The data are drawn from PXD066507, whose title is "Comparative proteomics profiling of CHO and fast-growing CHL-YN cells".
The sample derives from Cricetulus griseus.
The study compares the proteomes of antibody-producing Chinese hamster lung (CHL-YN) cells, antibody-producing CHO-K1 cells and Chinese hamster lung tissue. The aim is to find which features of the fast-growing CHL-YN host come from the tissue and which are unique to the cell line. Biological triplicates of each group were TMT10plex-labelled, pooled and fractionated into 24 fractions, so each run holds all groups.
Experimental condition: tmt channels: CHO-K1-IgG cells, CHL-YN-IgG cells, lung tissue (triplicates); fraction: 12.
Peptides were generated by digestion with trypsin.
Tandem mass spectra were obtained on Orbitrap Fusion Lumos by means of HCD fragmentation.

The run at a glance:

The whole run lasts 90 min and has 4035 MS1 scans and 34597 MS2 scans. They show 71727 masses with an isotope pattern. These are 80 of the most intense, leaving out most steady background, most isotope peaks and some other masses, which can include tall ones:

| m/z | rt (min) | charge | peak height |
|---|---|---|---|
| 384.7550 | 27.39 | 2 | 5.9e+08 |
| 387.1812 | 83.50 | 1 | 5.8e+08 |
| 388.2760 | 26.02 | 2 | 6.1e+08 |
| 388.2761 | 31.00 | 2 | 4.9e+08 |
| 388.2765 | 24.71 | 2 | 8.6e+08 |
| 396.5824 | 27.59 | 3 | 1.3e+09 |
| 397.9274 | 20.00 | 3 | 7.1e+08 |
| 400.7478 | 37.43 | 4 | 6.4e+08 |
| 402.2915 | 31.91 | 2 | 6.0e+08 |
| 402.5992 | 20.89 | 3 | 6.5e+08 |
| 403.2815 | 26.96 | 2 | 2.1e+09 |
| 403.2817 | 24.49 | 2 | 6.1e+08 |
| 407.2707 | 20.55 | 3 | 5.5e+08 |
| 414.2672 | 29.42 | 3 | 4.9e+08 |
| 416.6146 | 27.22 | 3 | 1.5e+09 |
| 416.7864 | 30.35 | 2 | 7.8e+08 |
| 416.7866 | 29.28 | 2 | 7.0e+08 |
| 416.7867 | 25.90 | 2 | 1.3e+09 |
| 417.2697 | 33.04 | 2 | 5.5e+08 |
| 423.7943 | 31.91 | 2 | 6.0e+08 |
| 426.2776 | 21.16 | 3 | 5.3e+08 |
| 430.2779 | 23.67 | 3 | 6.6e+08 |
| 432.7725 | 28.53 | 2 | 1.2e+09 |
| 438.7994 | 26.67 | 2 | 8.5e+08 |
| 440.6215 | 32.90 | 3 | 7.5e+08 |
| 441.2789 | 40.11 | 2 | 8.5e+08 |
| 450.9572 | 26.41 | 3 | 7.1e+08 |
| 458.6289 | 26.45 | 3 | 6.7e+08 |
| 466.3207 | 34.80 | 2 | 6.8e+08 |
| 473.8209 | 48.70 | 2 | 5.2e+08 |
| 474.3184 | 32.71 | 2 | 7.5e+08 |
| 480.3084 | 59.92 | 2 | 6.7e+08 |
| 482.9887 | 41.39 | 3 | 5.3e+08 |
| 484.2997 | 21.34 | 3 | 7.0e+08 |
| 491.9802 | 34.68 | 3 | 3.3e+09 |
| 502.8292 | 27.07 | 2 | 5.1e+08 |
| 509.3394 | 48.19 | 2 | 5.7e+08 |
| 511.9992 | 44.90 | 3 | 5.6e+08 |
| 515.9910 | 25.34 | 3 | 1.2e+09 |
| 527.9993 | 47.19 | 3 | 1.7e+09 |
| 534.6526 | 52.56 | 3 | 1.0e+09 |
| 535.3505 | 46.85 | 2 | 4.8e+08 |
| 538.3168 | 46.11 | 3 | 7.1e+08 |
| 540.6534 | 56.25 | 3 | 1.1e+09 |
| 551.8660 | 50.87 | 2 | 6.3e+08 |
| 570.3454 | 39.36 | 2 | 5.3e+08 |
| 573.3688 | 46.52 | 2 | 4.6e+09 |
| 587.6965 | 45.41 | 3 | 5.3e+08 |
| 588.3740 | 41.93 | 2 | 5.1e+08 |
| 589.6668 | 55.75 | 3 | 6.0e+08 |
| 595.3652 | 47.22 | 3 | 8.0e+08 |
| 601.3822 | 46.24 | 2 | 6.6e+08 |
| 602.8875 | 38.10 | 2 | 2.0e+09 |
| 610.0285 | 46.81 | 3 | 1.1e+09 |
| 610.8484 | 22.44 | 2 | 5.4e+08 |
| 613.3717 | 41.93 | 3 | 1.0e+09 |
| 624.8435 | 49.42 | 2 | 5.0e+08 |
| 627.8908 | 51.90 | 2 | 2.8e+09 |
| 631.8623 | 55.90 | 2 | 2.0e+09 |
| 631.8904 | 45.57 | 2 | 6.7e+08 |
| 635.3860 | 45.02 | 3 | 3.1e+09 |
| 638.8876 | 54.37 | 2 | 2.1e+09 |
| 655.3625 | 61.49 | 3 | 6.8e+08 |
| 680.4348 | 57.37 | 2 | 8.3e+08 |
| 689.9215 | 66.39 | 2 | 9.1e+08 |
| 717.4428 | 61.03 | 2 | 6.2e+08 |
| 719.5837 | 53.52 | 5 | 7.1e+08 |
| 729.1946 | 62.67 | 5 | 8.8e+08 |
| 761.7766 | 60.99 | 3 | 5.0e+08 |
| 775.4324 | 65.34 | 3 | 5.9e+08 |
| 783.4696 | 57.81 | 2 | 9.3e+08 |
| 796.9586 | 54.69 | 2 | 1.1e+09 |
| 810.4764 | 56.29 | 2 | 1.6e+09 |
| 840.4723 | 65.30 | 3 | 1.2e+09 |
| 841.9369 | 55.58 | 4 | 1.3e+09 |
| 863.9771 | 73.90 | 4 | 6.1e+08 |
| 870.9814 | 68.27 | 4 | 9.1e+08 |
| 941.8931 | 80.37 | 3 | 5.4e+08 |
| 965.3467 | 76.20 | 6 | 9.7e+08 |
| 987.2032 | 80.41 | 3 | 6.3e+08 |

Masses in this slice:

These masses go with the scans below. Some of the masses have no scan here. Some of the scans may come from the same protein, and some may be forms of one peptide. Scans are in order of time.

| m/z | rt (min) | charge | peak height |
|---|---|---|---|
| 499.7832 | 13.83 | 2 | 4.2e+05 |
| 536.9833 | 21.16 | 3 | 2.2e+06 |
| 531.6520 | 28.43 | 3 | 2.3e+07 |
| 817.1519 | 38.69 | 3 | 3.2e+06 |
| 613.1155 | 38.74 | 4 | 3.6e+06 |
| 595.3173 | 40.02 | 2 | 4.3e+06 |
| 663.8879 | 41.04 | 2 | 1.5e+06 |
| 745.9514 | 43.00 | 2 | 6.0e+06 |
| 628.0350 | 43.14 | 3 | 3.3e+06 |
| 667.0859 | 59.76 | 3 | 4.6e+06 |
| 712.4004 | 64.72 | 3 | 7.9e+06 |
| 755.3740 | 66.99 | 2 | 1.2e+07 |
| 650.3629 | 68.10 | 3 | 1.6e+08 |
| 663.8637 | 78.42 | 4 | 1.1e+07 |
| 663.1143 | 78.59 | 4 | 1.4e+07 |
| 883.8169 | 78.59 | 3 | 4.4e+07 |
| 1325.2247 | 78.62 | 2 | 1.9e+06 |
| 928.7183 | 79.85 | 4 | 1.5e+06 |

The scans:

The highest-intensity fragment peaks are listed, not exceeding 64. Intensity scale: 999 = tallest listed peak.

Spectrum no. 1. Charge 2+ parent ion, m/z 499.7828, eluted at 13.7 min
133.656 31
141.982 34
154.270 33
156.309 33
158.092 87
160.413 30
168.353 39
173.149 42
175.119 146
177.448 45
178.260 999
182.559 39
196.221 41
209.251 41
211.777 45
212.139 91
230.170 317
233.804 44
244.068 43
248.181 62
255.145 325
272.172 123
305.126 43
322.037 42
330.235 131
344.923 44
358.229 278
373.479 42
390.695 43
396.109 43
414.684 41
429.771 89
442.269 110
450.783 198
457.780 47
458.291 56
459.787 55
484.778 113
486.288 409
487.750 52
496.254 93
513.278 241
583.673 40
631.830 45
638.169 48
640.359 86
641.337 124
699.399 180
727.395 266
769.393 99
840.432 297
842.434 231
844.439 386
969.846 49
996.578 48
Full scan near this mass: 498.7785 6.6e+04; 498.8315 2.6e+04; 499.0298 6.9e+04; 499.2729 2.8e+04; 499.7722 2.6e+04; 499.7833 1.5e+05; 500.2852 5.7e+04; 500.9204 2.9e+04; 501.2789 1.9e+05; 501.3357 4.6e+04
Top hit: (+229.16)-QQPGSPR
Chance of being right: 0.98
From: Retinoblastoma-like protein 1 (Rbl1, A0A8C2MA29)
What each peak is: 158.092 y1-17 | 175.119 y1 | 230.170 tag ion | 255.145 y2-17 | 272.172 y2 | 330.235 a1 | 358.229 b1 | 458.291 a2 | 486.288 b2 | 496.254 y5-17 | 513.278 y5 | 640.359 b4 | 641.337 y6 | 699.399 a5 | 727.395 b5

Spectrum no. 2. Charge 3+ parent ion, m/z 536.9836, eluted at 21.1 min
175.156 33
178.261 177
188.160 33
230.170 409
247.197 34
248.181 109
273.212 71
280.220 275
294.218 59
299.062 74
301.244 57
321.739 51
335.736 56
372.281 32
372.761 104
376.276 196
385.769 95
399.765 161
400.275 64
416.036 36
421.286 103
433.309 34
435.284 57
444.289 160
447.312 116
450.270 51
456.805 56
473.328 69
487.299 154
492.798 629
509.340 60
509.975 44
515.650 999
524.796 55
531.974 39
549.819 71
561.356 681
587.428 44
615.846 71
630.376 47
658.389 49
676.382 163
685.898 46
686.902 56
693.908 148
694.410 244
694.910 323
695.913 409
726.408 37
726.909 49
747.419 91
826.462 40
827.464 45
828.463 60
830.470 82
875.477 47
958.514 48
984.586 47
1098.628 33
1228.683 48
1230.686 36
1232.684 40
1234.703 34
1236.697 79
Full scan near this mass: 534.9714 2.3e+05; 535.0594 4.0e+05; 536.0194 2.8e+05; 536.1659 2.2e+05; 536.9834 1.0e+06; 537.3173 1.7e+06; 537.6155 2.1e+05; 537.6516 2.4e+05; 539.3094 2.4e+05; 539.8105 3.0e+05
Top hit: (+229.16)-K(+229.16)M(+15.99)EANNAK(+229.16)
Chance of being right: 0.95
From: Large ribosomal subunit protein eL29 (H671_4g12093, A0A061I857) (or a close relative)
What each peak is: 230.170 tag ion | 294.218 b1(2+) | 376.276 y1 | 447.312 y2 | 515.650 p-64(3+) | 524.796 b5(2+) | 561.356 y3 | 587.428 b1 | 875.477 y6 | 958.514 y7-64 | 984.586 b5-64 | 1098.628 b6-64

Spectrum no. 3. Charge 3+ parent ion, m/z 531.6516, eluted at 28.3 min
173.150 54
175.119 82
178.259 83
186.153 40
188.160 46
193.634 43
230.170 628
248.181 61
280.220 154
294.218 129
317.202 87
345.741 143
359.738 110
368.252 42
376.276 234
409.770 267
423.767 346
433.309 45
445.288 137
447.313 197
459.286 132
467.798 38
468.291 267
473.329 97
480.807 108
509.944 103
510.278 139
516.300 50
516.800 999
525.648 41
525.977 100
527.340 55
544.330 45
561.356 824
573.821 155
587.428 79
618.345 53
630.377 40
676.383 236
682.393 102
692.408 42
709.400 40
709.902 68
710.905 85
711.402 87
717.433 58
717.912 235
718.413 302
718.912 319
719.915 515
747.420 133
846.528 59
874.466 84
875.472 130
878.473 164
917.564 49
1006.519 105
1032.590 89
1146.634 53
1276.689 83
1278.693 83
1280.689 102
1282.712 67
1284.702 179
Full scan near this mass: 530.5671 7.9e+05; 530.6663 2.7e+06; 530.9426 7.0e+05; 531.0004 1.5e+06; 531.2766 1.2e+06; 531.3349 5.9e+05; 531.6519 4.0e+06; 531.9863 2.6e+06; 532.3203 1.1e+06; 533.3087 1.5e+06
Compared with scan 2, this peptide measures about 16.00 Da lighter. Recurring here: that scan's b1, b1(2+), y1, y2, y3 and y6. Moved by the same mass, divided by the ion's charge: scan 2's b5(2+) to 516.800.
Top hit: (+229.16)-K(+229.16)MEANNAK(+229.16)
Chance of being right: 0.99
From: Large ribosomal subunit protein eL29 (H671_4g12093, A0A061I857) (or a close relative)
What each peak is: 230.170 tag ion | 294.218 b1(2+) | 359.738 b2(2+) | 376.276 y1 | 447.313 y2 | 516.800 b5(2+) | 525.648 p-18(3+) | 525.977 p-17(3+) | 544.330 y3-17 | 561.356 y3 | 573.821 b6(2+) | 587.428 b1 | 875.472 y6 | 1006.519 y7 | 1032.590 b5 | 1146.634 b6

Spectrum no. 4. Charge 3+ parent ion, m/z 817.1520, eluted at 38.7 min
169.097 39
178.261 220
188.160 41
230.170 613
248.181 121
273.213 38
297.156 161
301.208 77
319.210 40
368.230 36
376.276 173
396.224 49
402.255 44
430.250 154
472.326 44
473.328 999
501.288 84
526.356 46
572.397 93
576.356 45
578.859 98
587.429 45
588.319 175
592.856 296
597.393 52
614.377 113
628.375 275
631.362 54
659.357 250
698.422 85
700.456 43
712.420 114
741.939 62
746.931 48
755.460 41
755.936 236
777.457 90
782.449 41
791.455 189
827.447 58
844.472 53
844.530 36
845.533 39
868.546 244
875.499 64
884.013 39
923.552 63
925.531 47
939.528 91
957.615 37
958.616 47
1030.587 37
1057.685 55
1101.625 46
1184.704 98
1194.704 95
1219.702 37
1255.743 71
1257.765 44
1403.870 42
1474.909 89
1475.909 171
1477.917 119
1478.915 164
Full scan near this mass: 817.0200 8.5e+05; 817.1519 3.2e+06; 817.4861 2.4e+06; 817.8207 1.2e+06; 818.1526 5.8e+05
Top hit: (+229.16)-AEASAPAK(+229.16)APASAPAQVPK(+229.16)
Chance of being right: 0.99
From: Large ribosomal subunit protein eL29 (H671_4g12093, A0A061I857)
What each peak is: 169.097 int(AP) | 230.170 tag ion | 273.213 a1 | 297.156 int(PAQ) | 301.208 b1 | 376.276 y1 | 396.224 int(PAQV) | 402.255 a2 | 430.250 b2 | 473.328 y2 | 501.288 b3 | 526.356 int(PAK(+229.16)) | 572.397 y3 | 588.319 b4 | 592.856 b8(2+) | 597.393 int(APAK(+229.16)) | 628.375 b9(2+) | 631.362 a5 | 659.357 b5 | 700.456 y4 | 712.420 b11(2+) | 746.931 b12-18(2+) | 755.936 b12(2+) | 782.449 b13-18(2+) | 791.455 b13(2+) | 827.447 b7 | 868.546 y6 | 875.499 b15(2+) | 939.528 b16(2+) | 1184.704 b8 | 1194.704 y10 | 1255.743 b9

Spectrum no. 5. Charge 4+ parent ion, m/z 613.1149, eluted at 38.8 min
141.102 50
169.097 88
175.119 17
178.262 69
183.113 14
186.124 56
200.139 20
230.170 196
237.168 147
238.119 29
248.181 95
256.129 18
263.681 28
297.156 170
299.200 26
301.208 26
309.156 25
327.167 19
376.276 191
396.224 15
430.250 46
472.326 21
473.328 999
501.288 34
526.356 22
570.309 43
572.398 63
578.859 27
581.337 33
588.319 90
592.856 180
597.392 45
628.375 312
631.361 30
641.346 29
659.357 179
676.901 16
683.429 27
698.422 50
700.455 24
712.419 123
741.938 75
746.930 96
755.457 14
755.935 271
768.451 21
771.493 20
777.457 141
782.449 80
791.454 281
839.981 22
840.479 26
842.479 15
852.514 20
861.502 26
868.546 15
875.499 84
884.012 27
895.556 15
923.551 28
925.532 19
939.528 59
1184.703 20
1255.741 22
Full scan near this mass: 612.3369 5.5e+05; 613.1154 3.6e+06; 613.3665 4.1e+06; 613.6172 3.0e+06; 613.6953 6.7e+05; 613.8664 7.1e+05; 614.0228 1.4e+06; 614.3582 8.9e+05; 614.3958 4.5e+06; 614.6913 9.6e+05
Same neutral mass as scan 4, in a different charge state and at about the same time. Recurring here: scan 4's b13(2+), b15(2+), b16(2+), y1, y2, y3, y4 and y6.
Top hit: (+229.16)-AEASAPAK(+229.16)APASAPAQVPK(+229.16)
Chance of being right: 0.99
From: Large ribosomal subunit protein eL29 (H671_4g12093, A0A061I857)
What each peak is: 141.102 int(AP-28) | 169.097 int(AP) | 230.170 tag ion | 237.168 y2(2+) | 238.119 int(SAP-18) | 256.129 int(SAP) | 297.156 int(PAQ) | 301.208 b1 | 327.167 int(ASAP) | 376.276 y1 | 396.224 int(PAQV) | 430.250 b2 | 473.328 y2 | 501.288 b3 | 526.356 int(PAK(+229.16)) | 570.309 b4-18 | 572.398 y3 | 588.319 b4 | 592.856 b8(2+) | 597.392 int(APAK(+229.16)) | 628.375 b9(2+) | 631.361 a5 | 641.346 b5-18 | 659.357 b5 | 676.901 b10(2+) | 683.429 y4-17 | 700.455 y4 | 712.419 b11(2+) | 746.930 b12-18(2+) | 755.935 b12(2+) | 771.493 y5 | 782.449 b13-18(2+) | 791.454 b13(2+) | 839.981 b14(2+) | 840.479 b14(2+) isotope | 868.546 y6 | 875.499 b15(2+) | 939.528 b16(2+) | 1184.703 b8 | 1255.741 b9

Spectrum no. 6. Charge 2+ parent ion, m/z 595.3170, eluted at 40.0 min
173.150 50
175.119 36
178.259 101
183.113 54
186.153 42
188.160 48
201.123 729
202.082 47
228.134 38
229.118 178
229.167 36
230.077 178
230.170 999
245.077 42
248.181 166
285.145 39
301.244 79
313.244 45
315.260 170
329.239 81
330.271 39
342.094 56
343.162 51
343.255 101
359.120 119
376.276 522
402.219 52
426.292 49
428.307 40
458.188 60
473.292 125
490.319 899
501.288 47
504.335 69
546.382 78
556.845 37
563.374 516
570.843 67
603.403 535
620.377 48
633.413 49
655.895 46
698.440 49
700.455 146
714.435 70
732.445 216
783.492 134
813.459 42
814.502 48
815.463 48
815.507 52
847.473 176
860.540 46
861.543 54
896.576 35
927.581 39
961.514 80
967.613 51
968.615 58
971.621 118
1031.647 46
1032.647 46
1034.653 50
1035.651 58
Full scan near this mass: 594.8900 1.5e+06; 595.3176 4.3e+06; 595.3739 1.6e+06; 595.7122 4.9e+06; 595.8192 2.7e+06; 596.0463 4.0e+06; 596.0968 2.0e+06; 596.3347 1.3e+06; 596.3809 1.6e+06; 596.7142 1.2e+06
Top hit: DLNDEINK(+229.16)
Chance of being right: 0.99
From: Pre-mRNA-splicing factor ISY1 homolog (Isy1, G3HID7)
What each peak is: 201.123 a2 | 202.082 int(ND-28) | 228.134 int(LN) | 229.118 b2 | 230.077 int(ND) | 230.170 tag ion | 245.077 int(DE) | 343.162 b3 | 359.120 int(NDE) | 376.276 y1 | 458.188 b4 | 473.292 y2-17 | 490.319 y2 | 603.403 y3 | 714.435 y4-18 | 732.445 y4 | 847.473 y5 | 961.514 y6

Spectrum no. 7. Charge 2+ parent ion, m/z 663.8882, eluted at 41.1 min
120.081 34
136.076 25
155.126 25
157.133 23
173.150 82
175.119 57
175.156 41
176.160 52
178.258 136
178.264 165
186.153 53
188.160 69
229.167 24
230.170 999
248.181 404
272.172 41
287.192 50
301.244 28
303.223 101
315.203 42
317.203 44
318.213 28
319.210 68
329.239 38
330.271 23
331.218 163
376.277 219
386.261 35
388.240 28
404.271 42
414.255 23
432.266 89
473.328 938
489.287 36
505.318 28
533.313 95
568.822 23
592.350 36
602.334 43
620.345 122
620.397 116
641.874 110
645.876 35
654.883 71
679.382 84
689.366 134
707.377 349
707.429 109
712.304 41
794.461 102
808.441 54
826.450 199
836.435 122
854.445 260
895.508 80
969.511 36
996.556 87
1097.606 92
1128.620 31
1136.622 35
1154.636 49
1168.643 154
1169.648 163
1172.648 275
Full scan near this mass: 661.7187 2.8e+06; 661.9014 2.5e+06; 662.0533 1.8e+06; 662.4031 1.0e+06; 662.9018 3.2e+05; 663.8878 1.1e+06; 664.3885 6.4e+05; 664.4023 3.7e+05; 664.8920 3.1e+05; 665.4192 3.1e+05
Top hit: (+229.16)-TTTSSFPK(+229.16)
Chance of being right: 0.99
From: PEST proteolytic signal-containing nuclear protein (I79_013801, G3HSH0)
What each peak is: 120.081 imm. F | 230.170 tag ion | 303.223 a1 | 331.218 b1 | 376.277 y1 | 404.271 a2 | 414.255 b2-18 | 432.266 b2 | 473.328 y2 | 505.318 a3 | 533.313 b3 | 592.350 a4 | 602.334 b4-18 | 620.345 b4 | 620.397 y3 | 654.883 p-18(2+) | 679.382 a5 | 689.366 b5-18 | 707.377 b5 | 707.429 y4 | 794.461 y5 | 826.450 a6 | 836.435 b6-18 | 854.445 b6 | 895.508 y6 | 996.556 y7

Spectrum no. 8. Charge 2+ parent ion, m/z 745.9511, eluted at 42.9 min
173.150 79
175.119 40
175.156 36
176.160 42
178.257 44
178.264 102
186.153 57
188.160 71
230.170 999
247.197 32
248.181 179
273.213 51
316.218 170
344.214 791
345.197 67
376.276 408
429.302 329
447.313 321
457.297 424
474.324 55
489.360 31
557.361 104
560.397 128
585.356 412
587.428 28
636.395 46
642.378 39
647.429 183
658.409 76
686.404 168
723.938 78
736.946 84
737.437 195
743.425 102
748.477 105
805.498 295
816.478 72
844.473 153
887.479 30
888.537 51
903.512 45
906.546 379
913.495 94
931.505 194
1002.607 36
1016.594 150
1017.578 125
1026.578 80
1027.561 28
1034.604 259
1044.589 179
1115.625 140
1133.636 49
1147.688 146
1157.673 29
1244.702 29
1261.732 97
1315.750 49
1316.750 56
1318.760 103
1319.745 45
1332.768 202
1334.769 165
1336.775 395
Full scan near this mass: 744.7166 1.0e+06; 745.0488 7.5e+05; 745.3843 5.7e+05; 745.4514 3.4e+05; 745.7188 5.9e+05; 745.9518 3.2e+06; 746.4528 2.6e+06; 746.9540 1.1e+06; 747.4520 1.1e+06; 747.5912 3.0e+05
Top hit: (+229.16)-NIQTGTSLAK(+229.16)
Chance of being right: 0.99
From: PEST proteolytic signal-containing nuclear protein (I79_013801, G3HSH0)
What each peak is: 230.170 tag ion | 316.218 a1 | 344.214 b1 | 376.276 y1 | 429.302 a2 | 447.313 y2 | 457.297 b2 | 557.361 a3 | 560.397 y3 | 585.356 b3 | 647.429 y4 | 658.409 a4 | 686.404 b4 | 736.946 p-18(2+) | 737.437 p-17(2+) | 743.425 b5 | 748.477 y5 | 805.498 y6 | 816.478 a6 | 844.473 b6 | 888.537 y7-18 | 903.512 a7 | 906.546 y7 | 913.495 b7-18 | 931.505 b7 | 1016.594 y8-18 | 1017.578 y8-17 | 1026.578 b8-18 | 1027.561 b8-17 | 1034.604 y8 | 1044.589 b8 | 1115.625 b9 | 1147.688 y9

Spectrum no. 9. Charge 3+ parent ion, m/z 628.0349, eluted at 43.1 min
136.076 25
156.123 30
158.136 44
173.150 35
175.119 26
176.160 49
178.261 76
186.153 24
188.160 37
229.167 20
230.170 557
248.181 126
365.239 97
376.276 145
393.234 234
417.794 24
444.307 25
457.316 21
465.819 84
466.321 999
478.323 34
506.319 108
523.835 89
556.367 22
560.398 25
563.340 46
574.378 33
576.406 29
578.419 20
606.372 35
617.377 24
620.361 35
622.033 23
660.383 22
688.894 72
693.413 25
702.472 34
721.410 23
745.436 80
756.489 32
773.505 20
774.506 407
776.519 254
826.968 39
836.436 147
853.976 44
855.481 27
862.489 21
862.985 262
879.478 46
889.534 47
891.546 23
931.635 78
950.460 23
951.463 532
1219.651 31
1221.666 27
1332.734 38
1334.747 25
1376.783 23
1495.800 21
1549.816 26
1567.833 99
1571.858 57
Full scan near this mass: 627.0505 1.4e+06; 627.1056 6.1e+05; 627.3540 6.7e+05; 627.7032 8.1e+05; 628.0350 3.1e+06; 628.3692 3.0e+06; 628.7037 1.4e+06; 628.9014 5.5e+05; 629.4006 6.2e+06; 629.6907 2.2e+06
Top hit: (+229.16)-YLGGTDDPTK(+229.16)K(+229.16)
Chance of being right: 0.99
From: Carboxylic ester hydrolase (LOC100765753, A0A8C2N894)
What each peak is: 136.076 imm. Y | 230.170 tag ion | 365.239 a1 | 376.276 y1 | 393.234 b1 | 417.794 y3(2+) | 457.316 y4-18(2+) | 466.321 y4(2+) | 478.323 a2 | 506.319 b2 | 523.835 y5(2+) | 556.367 int(PTK(+229.16)) | 563.340 b3 | 620.361 b4 | 622.033 p-18(3+) | 660.383 y8(2+) | 688.894 y9(2+) | 693.413 a5 | 721.410 b5 | 745.436 y10(2+) | 836.436 b6 | 931.635 y4 | 951.463 b7 | 1376.783 y9

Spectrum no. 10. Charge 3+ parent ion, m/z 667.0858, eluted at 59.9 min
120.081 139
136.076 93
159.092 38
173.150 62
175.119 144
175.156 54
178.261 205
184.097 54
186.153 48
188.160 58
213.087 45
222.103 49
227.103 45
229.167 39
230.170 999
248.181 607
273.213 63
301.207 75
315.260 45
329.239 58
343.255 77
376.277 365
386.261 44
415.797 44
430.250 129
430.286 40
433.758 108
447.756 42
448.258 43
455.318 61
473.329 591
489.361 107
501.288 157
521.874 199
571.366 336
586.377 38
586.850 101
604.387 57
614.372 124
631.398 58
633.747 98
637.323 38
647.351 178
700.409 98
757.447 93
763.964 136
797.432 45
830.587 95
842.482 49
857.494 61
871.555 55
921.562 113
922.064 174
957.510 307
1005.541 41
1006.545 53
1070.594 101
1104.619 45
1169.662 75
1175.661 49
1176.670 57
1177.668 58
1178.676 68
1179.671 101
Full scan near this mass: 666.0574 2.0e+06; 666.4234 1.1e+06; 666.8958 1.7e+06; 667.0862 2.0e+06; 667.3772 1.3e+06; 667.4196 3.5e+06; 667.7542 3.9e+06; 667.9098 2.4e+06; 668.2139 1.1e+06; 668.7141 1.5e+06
Top hit: (+229.16)-AEAIK(+100.02)DLVK(+229.16)PK(+229.16)
Chance of being right: 0.90
From: Large ribosomal subunit protein eL29 (H671_4g12093, A0A061I857)
What each peak is: 230.170 tag ion | 273.213 a1 | 301.207 b1 | 376.277 y1 | 415.797 y3(2+) | 430.250 b2 | 455.318 y2-18 | 473.329 y2 | 501.288 b3 | 521.874 y5(2+) | 586.377 a4 | 614.372 b4 | 763.964 b9(2+) | 830.587 y3 | 842.482 b5 | 957.510 b6 | 1070.594 b7 | 1169.662 b8

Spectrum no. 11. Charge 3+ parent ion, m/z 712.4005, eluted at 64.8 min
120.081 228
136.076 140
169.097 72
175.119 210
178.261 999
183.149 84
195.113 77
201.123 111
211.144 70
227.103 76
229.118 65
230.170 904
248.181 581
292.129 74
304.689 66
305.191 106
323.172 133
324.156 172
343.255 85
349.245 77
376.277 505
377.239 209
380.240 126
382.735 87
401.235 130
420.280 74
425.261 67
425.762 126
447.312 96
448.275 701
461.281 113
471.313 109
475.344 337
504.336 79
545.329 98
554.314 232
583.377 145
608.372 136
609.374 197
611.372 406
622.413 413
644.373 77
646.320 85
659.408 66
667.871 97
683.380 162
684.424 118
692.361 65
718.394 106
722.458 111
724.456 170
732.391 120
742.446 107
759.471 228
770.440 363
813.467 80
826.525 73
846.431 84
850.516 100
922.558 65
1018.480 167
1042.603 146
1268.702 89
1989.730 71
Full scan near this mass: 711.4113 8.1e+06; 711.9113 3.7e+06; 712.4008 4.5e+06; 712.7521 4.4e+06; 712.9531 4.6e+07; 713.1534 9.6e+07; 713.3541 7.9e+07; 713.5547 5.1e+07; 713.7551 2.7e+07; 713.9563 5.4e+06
Top hit: (+229.16)-FAPPQPPEPWHFVK(+229.16)
Chance of being right: 0.99
From: Carboxylic ester hydrolase (LOC100765753, A0A8C2N894)
What each peak is: 120.081 imm. F | 230.170 tag ion | 323.172 int(PPQ) | 324.156 int(PPE) | 349.245 a1 | 376.277 y1 | 377.239 b1 | 380.240 y4(2+) | 420.280 a2 | 448.275 b2 | 475.344 y2 | 545.329 b3 | 622.413 y3 | 646.320 int(PPQPPE) | 683.380 y9(2+) | 742.446 y4-17 | 759.471 y4 | 770.440 b5 | 1042.603 y6 | 1268.702 y8

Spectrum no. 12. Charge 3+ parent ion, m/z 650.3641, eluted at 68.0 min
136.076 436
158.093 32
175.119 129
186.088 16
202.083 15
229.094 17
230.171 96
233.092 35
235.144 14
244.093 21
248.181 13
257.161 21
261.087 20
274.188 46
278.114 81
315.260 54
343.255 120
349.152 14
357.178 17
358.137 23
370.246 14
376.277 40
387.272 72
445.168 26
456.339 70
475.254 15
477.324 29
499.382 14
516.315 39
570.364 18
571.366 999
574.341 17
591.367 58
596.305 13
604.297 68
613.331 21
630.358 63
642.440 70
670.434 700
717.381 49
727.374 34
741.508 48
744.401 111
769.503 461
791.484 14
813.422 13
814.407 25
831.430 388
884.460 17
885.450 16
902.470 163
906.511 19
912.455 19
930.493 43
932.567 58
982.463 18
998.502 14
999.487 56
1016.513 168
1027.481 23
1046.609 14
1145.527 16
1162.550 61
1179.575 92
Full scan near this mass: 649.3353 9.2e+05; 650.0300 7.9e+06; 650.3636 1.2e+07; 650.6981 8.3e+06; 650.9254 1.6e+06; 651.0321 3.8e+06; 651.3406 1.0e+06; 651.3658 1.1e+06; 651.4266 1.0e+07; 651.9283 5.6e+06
Top hit: (+229.16)-NMELNVLDSLNTK(+229.16)
Chance of being right: 0.90
From: AP-3 complex subunit delta-1 (Ap3d1, G3HFA8)
What each peak is: 230.171 tag ion | 376.277 y1 | 475.254 b2 | 477.324 y2 | 574.341 y3-17 | 591.367 y3 | 604.297 b3 | 717.381 b4 | 791.484 y5 | 831.430 b5 | 906.511 y6 | 930.493 b6

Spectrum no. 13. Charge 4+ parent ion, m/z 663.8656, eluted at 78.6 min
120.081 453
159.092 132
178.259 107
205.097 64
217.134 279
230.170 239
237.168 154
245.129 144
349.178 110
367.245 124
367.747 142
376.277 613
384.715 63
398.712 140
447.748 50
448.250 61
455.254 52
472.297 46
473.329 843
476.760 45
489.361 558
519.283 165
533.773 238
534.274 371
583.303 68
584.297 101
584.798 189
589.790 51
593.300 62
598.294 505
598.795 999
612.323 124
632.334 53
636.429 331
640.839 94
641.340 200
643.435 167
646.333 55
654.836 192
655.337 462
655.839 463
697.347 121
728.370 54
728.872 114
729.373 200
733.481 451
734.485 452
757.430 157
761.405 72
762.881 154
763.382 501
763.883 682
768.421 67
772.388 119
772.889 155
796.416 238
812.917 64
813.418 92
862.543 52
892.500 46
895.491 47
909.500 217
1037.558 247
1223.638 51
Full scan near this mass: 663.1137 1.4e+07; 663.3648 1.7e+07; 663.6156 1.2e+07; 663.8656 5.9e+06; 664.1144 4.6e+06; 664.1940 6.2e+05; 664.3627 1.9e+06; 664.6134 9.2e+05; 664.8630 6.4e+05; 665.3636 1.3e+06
Top hit: (+229.16)-EIIGDHGDEIFSVFGAPFLK(+229.16) at M+3
Chance of being right: 0.99
From: Carboxylic ester hydrolase (LOC100765753, A0A8C2N894)
What each peak is: 120.081 imm. F | 230.170 tag ion | 367.245 y4(2+) | 367.747 y4(2+) isotope | 376.277 y1 | 447.748 b6(2+) | 448.250 b6(2+) isotope | 472.297 b2 | 489.361 y2 | 533.773 b8(2+) | 534.274 b8(2+) isotope | 598.294 b9(2+) | 598.795 b9(2+) isotope | 636.429 y3 | 654.836 b10(2+) | 655.337 b10(2+) isotope | 655.839 b10(2+) 2nd isotope | 728.370 b11(2+) | 728.872 b11(2+) isotope | 729.373 b11(2+) 2nd isotope | 733.481 y4 | 734.485 y4 isotope | 757.430 b5 | 762.881 b12-18(2+) | 763.382 b12-18(2+) isotope | 763.883 b12-18(2+) 2nd isotope
Probably co-isolated: (+229.16)-HTDNVIQWLNAMDEIGLPK(+229.16), charge 4, m/z 663.86; its peaks: 473.329 y2 | 583.303 b3 | 643.435 y4 | 697.347 b4 | 796.416 b5 | 909.500 b6 | 1037.558 b7 | 1223.638 b8

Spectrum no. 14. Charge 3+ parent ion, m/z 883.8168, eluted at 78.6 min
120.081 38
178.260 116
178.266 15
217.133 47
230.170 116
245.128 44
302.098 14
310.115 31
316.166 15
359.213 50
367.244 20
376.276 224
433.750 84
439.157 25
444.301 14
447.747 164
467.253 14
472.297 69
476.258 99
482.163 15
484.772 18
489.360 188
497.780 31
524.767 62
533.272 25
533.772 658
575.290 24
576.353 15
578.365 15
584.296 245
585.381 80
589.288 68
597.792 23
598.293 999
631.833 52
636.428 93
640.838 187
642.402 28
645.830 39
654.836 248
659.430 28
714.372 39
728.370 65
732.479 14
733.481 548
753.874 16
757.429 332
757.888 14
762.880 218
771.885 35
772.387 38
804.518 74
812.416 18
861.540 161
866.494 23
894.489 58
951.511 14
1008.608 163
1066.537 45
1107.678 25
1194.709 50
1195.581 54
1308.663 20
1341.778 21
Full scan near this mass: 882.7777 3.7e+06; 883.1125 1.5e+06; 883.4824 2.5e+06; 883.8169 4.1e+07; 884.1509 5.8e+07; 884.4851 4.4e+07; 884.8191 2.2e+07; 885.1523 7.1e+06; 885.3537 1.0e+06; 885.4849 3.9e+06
Top hit: (+229.16)-EIIGDHGDEIFSVFGAPFLK(+229.16)
Chance of being right: 0.99
From: Carboxylic ester hydrolase (LOC100765753, A0A8C2N894)
What each peak is: 120.081 imm. F | 217.133 int(PF-28) | 230.170 tag ion | 245.128 int(PF) | 302.098 int(GDE) | 310.115 int(GDH) | 316.166 int(APF) | 359.213 b1 | 367.244 y4(2+) | 376.276 y1 | 439.157 int(HGDE) | 444.301 a2 | 447.747 b6(2+) | 467.253 b7-18(2+) | 472.297 b2 | 476.258 b7(2+) | 489.360 y2 | 524.767 b8-18(2+) | 533.772 b8(2+) | 585.381 b3 | 589.288 b9-18(2+) | 598.293 b9(2+) | 636.428 y3 | 642.402 b4 | 645.830 b10-18(2+) | 654.836 b10(2+) | 728.370 b11(2+) | 733.481 y4 | 757.429 b5 | 762.880 b12-18(2+) | 771.885 b12(2+) | 772.387 b12(2+) isotope | 804.518 y5 | 812.416 b13-18(2+) | 861.540 y6 | 866.494 a6 | 894.489 b6 | 951.511 b7 | 1008.608 y7 | 1066.537 b8 | 1107.678 y8 | 1194.709 y9 | 1195.581 b9 | 1308.663 b10 | 1341.778 y10

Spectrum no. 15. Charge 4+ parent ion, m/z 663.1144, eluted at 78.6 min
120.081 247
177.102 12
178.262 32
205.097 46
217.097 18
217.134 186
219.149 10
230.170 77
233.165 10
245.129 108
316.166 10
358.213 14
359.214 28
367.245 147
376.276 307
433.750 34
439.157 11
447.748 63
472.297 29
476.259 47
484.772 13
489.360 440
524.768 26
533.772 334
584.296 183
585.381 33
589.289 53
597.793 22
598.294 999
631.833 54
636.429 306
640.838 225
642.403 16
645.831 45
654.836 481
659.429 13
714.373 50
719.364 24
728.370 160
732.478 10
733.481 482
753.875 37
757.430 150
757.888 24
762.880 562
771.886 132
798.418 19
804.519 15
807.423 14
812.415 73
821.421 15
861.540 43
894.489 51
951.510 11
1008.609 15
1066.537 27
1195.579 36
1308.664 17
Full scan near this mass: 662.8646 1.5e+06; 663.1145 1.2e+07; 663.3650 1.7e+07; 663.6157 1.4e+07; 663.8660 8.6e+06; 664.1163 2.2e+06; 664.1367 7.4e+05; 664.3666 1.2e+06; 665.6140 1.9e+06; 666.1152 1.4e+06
The same neutral mass as scan 14, in a different charge state and at about the same time. Recurring here: scan 14's y1, y2, y3, y4, y4(2+), y5, y6 and y7.
Top hit: (+229.16)-EIIGDHGDEIFSVFGAPFLK(+229.16)
Chance of being right: 0.99
From: Carboxylic ester hydrolase (LOC100765753, A0A8C2N894)
What each peak is: 120.081 imm. F | 177.102 int(FG-28) | 205.097 int(FG) | 217.134 int(PF-28) | 230.170 tag ion | 245.129 int(PF) | 316.166 int(APF) | 358.213 int(PFL) | 359.214 b1 | 367.245 y4(2+) | 376.276 y1 | 439.157 int(HGDE) | 447.748 b6(2+) | 472.297 b2 | 476.259 b7(2+) | 489.360 y2 | 524.768 b8-18(2+) | 533.772 b8(2+) | 585.381 b3 | 589.289 b9-18(2+) | 598.294 b9(2+) | 636.429 y3 | 642.403 b4 | 645.831 b10-18(2+) | 654.836 b10(2+) | 719.364 b11-18(2+) | 728.370 b11(2+) | 733.481 y4 | 757.430 b5 | 762.880 b12-18(2+) | 771.886 b12(2+) | 804.519 y5 | 812.415 b13-18(2+) | 821.421 b13(2+) | 861.540 y6 | 894.489 b6 | 951.510 b7 | 1008.609 y7 | 1066.537 b8 | 1195.579 b9 | 1308.664 b10

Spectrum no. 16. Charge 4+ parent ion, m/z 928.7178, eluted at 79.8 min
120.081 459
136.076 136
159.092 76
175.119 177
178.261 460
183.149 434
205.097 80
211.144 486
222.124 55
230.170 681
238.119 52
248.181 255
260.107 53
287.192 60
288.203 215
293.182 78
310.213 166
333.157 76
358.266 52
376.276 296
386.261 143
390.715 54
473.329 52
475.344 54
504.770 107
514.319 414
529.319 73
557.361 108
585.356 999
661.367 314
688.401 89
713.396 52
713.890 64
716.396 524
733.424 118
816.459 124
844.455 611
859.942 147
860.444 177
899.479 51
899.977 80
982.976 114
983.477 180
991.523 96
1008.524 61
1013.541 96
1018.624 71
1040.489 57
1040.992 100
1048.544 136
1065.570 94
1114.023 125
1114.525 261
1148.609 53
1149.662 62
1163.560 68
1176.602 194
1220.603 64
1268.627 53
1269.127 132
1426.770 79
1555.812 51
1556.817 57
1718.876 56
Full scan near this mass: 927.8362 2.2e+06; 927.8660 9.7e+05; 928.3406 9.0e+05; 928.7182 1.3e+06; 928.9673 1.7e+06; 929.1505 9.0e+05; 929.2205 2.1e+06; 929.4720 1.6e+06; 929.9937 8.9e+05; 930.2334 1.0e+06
Top hit: (+229.16)-GVQAMQFGQPLVFDMDYENYMK(+229.16)PFEIR
Chance of being right: 0.99
From: PEST proteolytic signal-containing nuclear protein (I79_013801, G3HSH0)
What each peak is: 120.081 imm. F | 136.076 imm. Y | 175.119 y1 | 183.149 int(PL-28) | 205.097 int(FG) | 211.144 int(PL) | 230.170 tag ion | 260.107 int(MQ) | 287.192 b1 | 288.203 y2 | 310.213 int(PLV) | 333.157 int(QFG) | 358.266 a2 | 386.261 b2 | 514.319 b3 | 557.361 a4 | 585.356 b4 | 661.367 y5 | 688.401 a5 | 713.890 y9(2+) | 716.396 b5 | 733.424 int(MK(+229.16)PF) | 816.459 a6 | 844.455 b6 | 859.942 y11(2+) | 860.444 y11(2+) isotope | 982.976 y13(2+) | 983.477 y13(2+) isotope | 991.523 b7 | 1018.624 y6 | 1040.489 y14(2+) | 1040.992 y14(2+) isotope | 1048.544 b8 | 1114.023 y15(2+) | 1114.525 y15(2+) isotope | 1148.609 a9 | 1149.662 y7 | 1163.560 y16(2+) | 1176.602 b9 | 1268.627 y18(2+) | 1269.127 y18(2+) isotope | 1426.770 y9 | 1555.812 y10 | 1556.817 y10 isotope | 1718.876 y11

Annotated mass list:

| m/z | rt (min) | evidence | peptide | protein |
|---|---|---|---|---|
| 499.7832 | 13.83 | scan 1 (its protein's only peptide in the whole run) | (+229.16)-QQPGSPR | Rbl1 (rests on one peptide) |
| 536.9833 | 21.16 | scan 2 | (+229.16)-K(+229.16)M(+15.99)EANNAK(+229.16) | Large ribosomal subunit protein eL29 (A0A061I857) (or a close relative) |
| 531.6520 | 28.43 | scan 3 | (+229.16)-K(+229.16)MEANNAK(+229.16) | Large ribosomal subunit protein eL29 (A0A061I857) (or a close relative) |
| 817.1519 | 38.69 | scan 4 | (+229.16)-AEASAPAK(+229.16)APASAPAQVPK(+229.16) | Large ribosomal subunit protein eL29 (A0A061I857) |
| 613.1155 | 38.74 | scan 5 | (+229.16)-AEASAPAK(+229.16)APASAPAQVPK(+229.16) | Large ribosomal subunit protein eL29 (A0A061I857) |
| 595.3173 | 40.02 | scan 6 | DLNDEINK(+229.16) | Isy1 |
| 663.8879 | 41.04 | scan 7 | (+229.16)-TTTSSFPK(+229.16) | PEST proteolytic signal-containing nuclear protein (G3HSH0) |
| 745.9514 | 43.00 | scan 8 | (+229.16)-NIQTGTSLAK(+229.16) | PEST proteolytic signal-containing nuclear protein (G3HSH0) |
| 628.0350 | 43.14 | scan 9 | (+229.16)-YLGGTDDPTK(+229.16)K(+229.16) | Carboxylic ester hydrolase (A0A8C2N894) |
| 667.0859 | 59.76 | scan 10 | (+229.16)-AEAIK(+100.02)DLVK(+229.16)PK(+229.16) | Large ribosomal subunit protein eL29 (A0A061I857) |
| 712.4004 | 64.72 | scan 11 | (+229.16)-FAPPQPPEPWHFVK(+229.16) | Carboxylic ester hydrolase (A0A8C2N894) |
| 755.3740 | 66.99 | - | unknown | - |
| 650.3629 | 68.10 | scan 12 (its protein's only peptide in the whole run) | (+229.16)-NMELNVLDSLNTK(+229.16) | Ap3d1 (rests on one peptide) |
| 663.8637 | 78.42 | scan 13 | (+229.16)-EIIGDHGDEIFSVFGAPFLK(+229.16) at M+3 | Carboxylic ester hydrolase (A0A8C2N894) |
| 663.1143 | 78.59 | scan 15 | (+229.16)-EIIGDHGDEIFSVFGAPFLK(+229.16) | Carboxylic ester hydrolase (A0A8C2N894) |
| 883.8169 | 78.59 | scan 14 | (+229.16)-EIIGDHGDEIFSVFGAPFLK(+229.16) | Carboxylic ester hydrolase (A0A8C2N894) |
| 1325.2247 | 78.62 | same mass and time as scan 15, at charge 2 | (+229.16)-EIIGDHGDEIFSVFGAPFLK(+229.16) | Carboxylic ester hydrolase (A0A8C2N894) |
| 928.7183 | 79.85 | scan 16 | (+229.16)-GVQAMQFGQPLVFDMDYENYMK(+229.16)PFEIR | PEST proteolytic signal-containing nuclear protein (G3HSH0) |

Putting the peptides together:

- Scans 2, 3, 4, 5 and 10: 3 peptides of Large ribosomal subunit protein eL29 (H671_4g12093, A0A061I857). These scans cover residues 500-507, 513-523 and 573-591 of its 600 residues. 1 of the peptides could also come from a close relative.
- Scans 7, 8 and 16: 3 peptides of PEST proteolytic signal-containing nuclear protein (I79_013801, G3HSH0). These scans cover residues 200-226, 321-330 and 405-412 of its 525 residues.
- Scans 9, 11, 13, 14 and 15: 3 peptides of Carboxylic ester hydrolase (LOC100765753, A0A8C2N894). These scans cover residues 65-78, 401-411 and 461-480 of its 565 residues.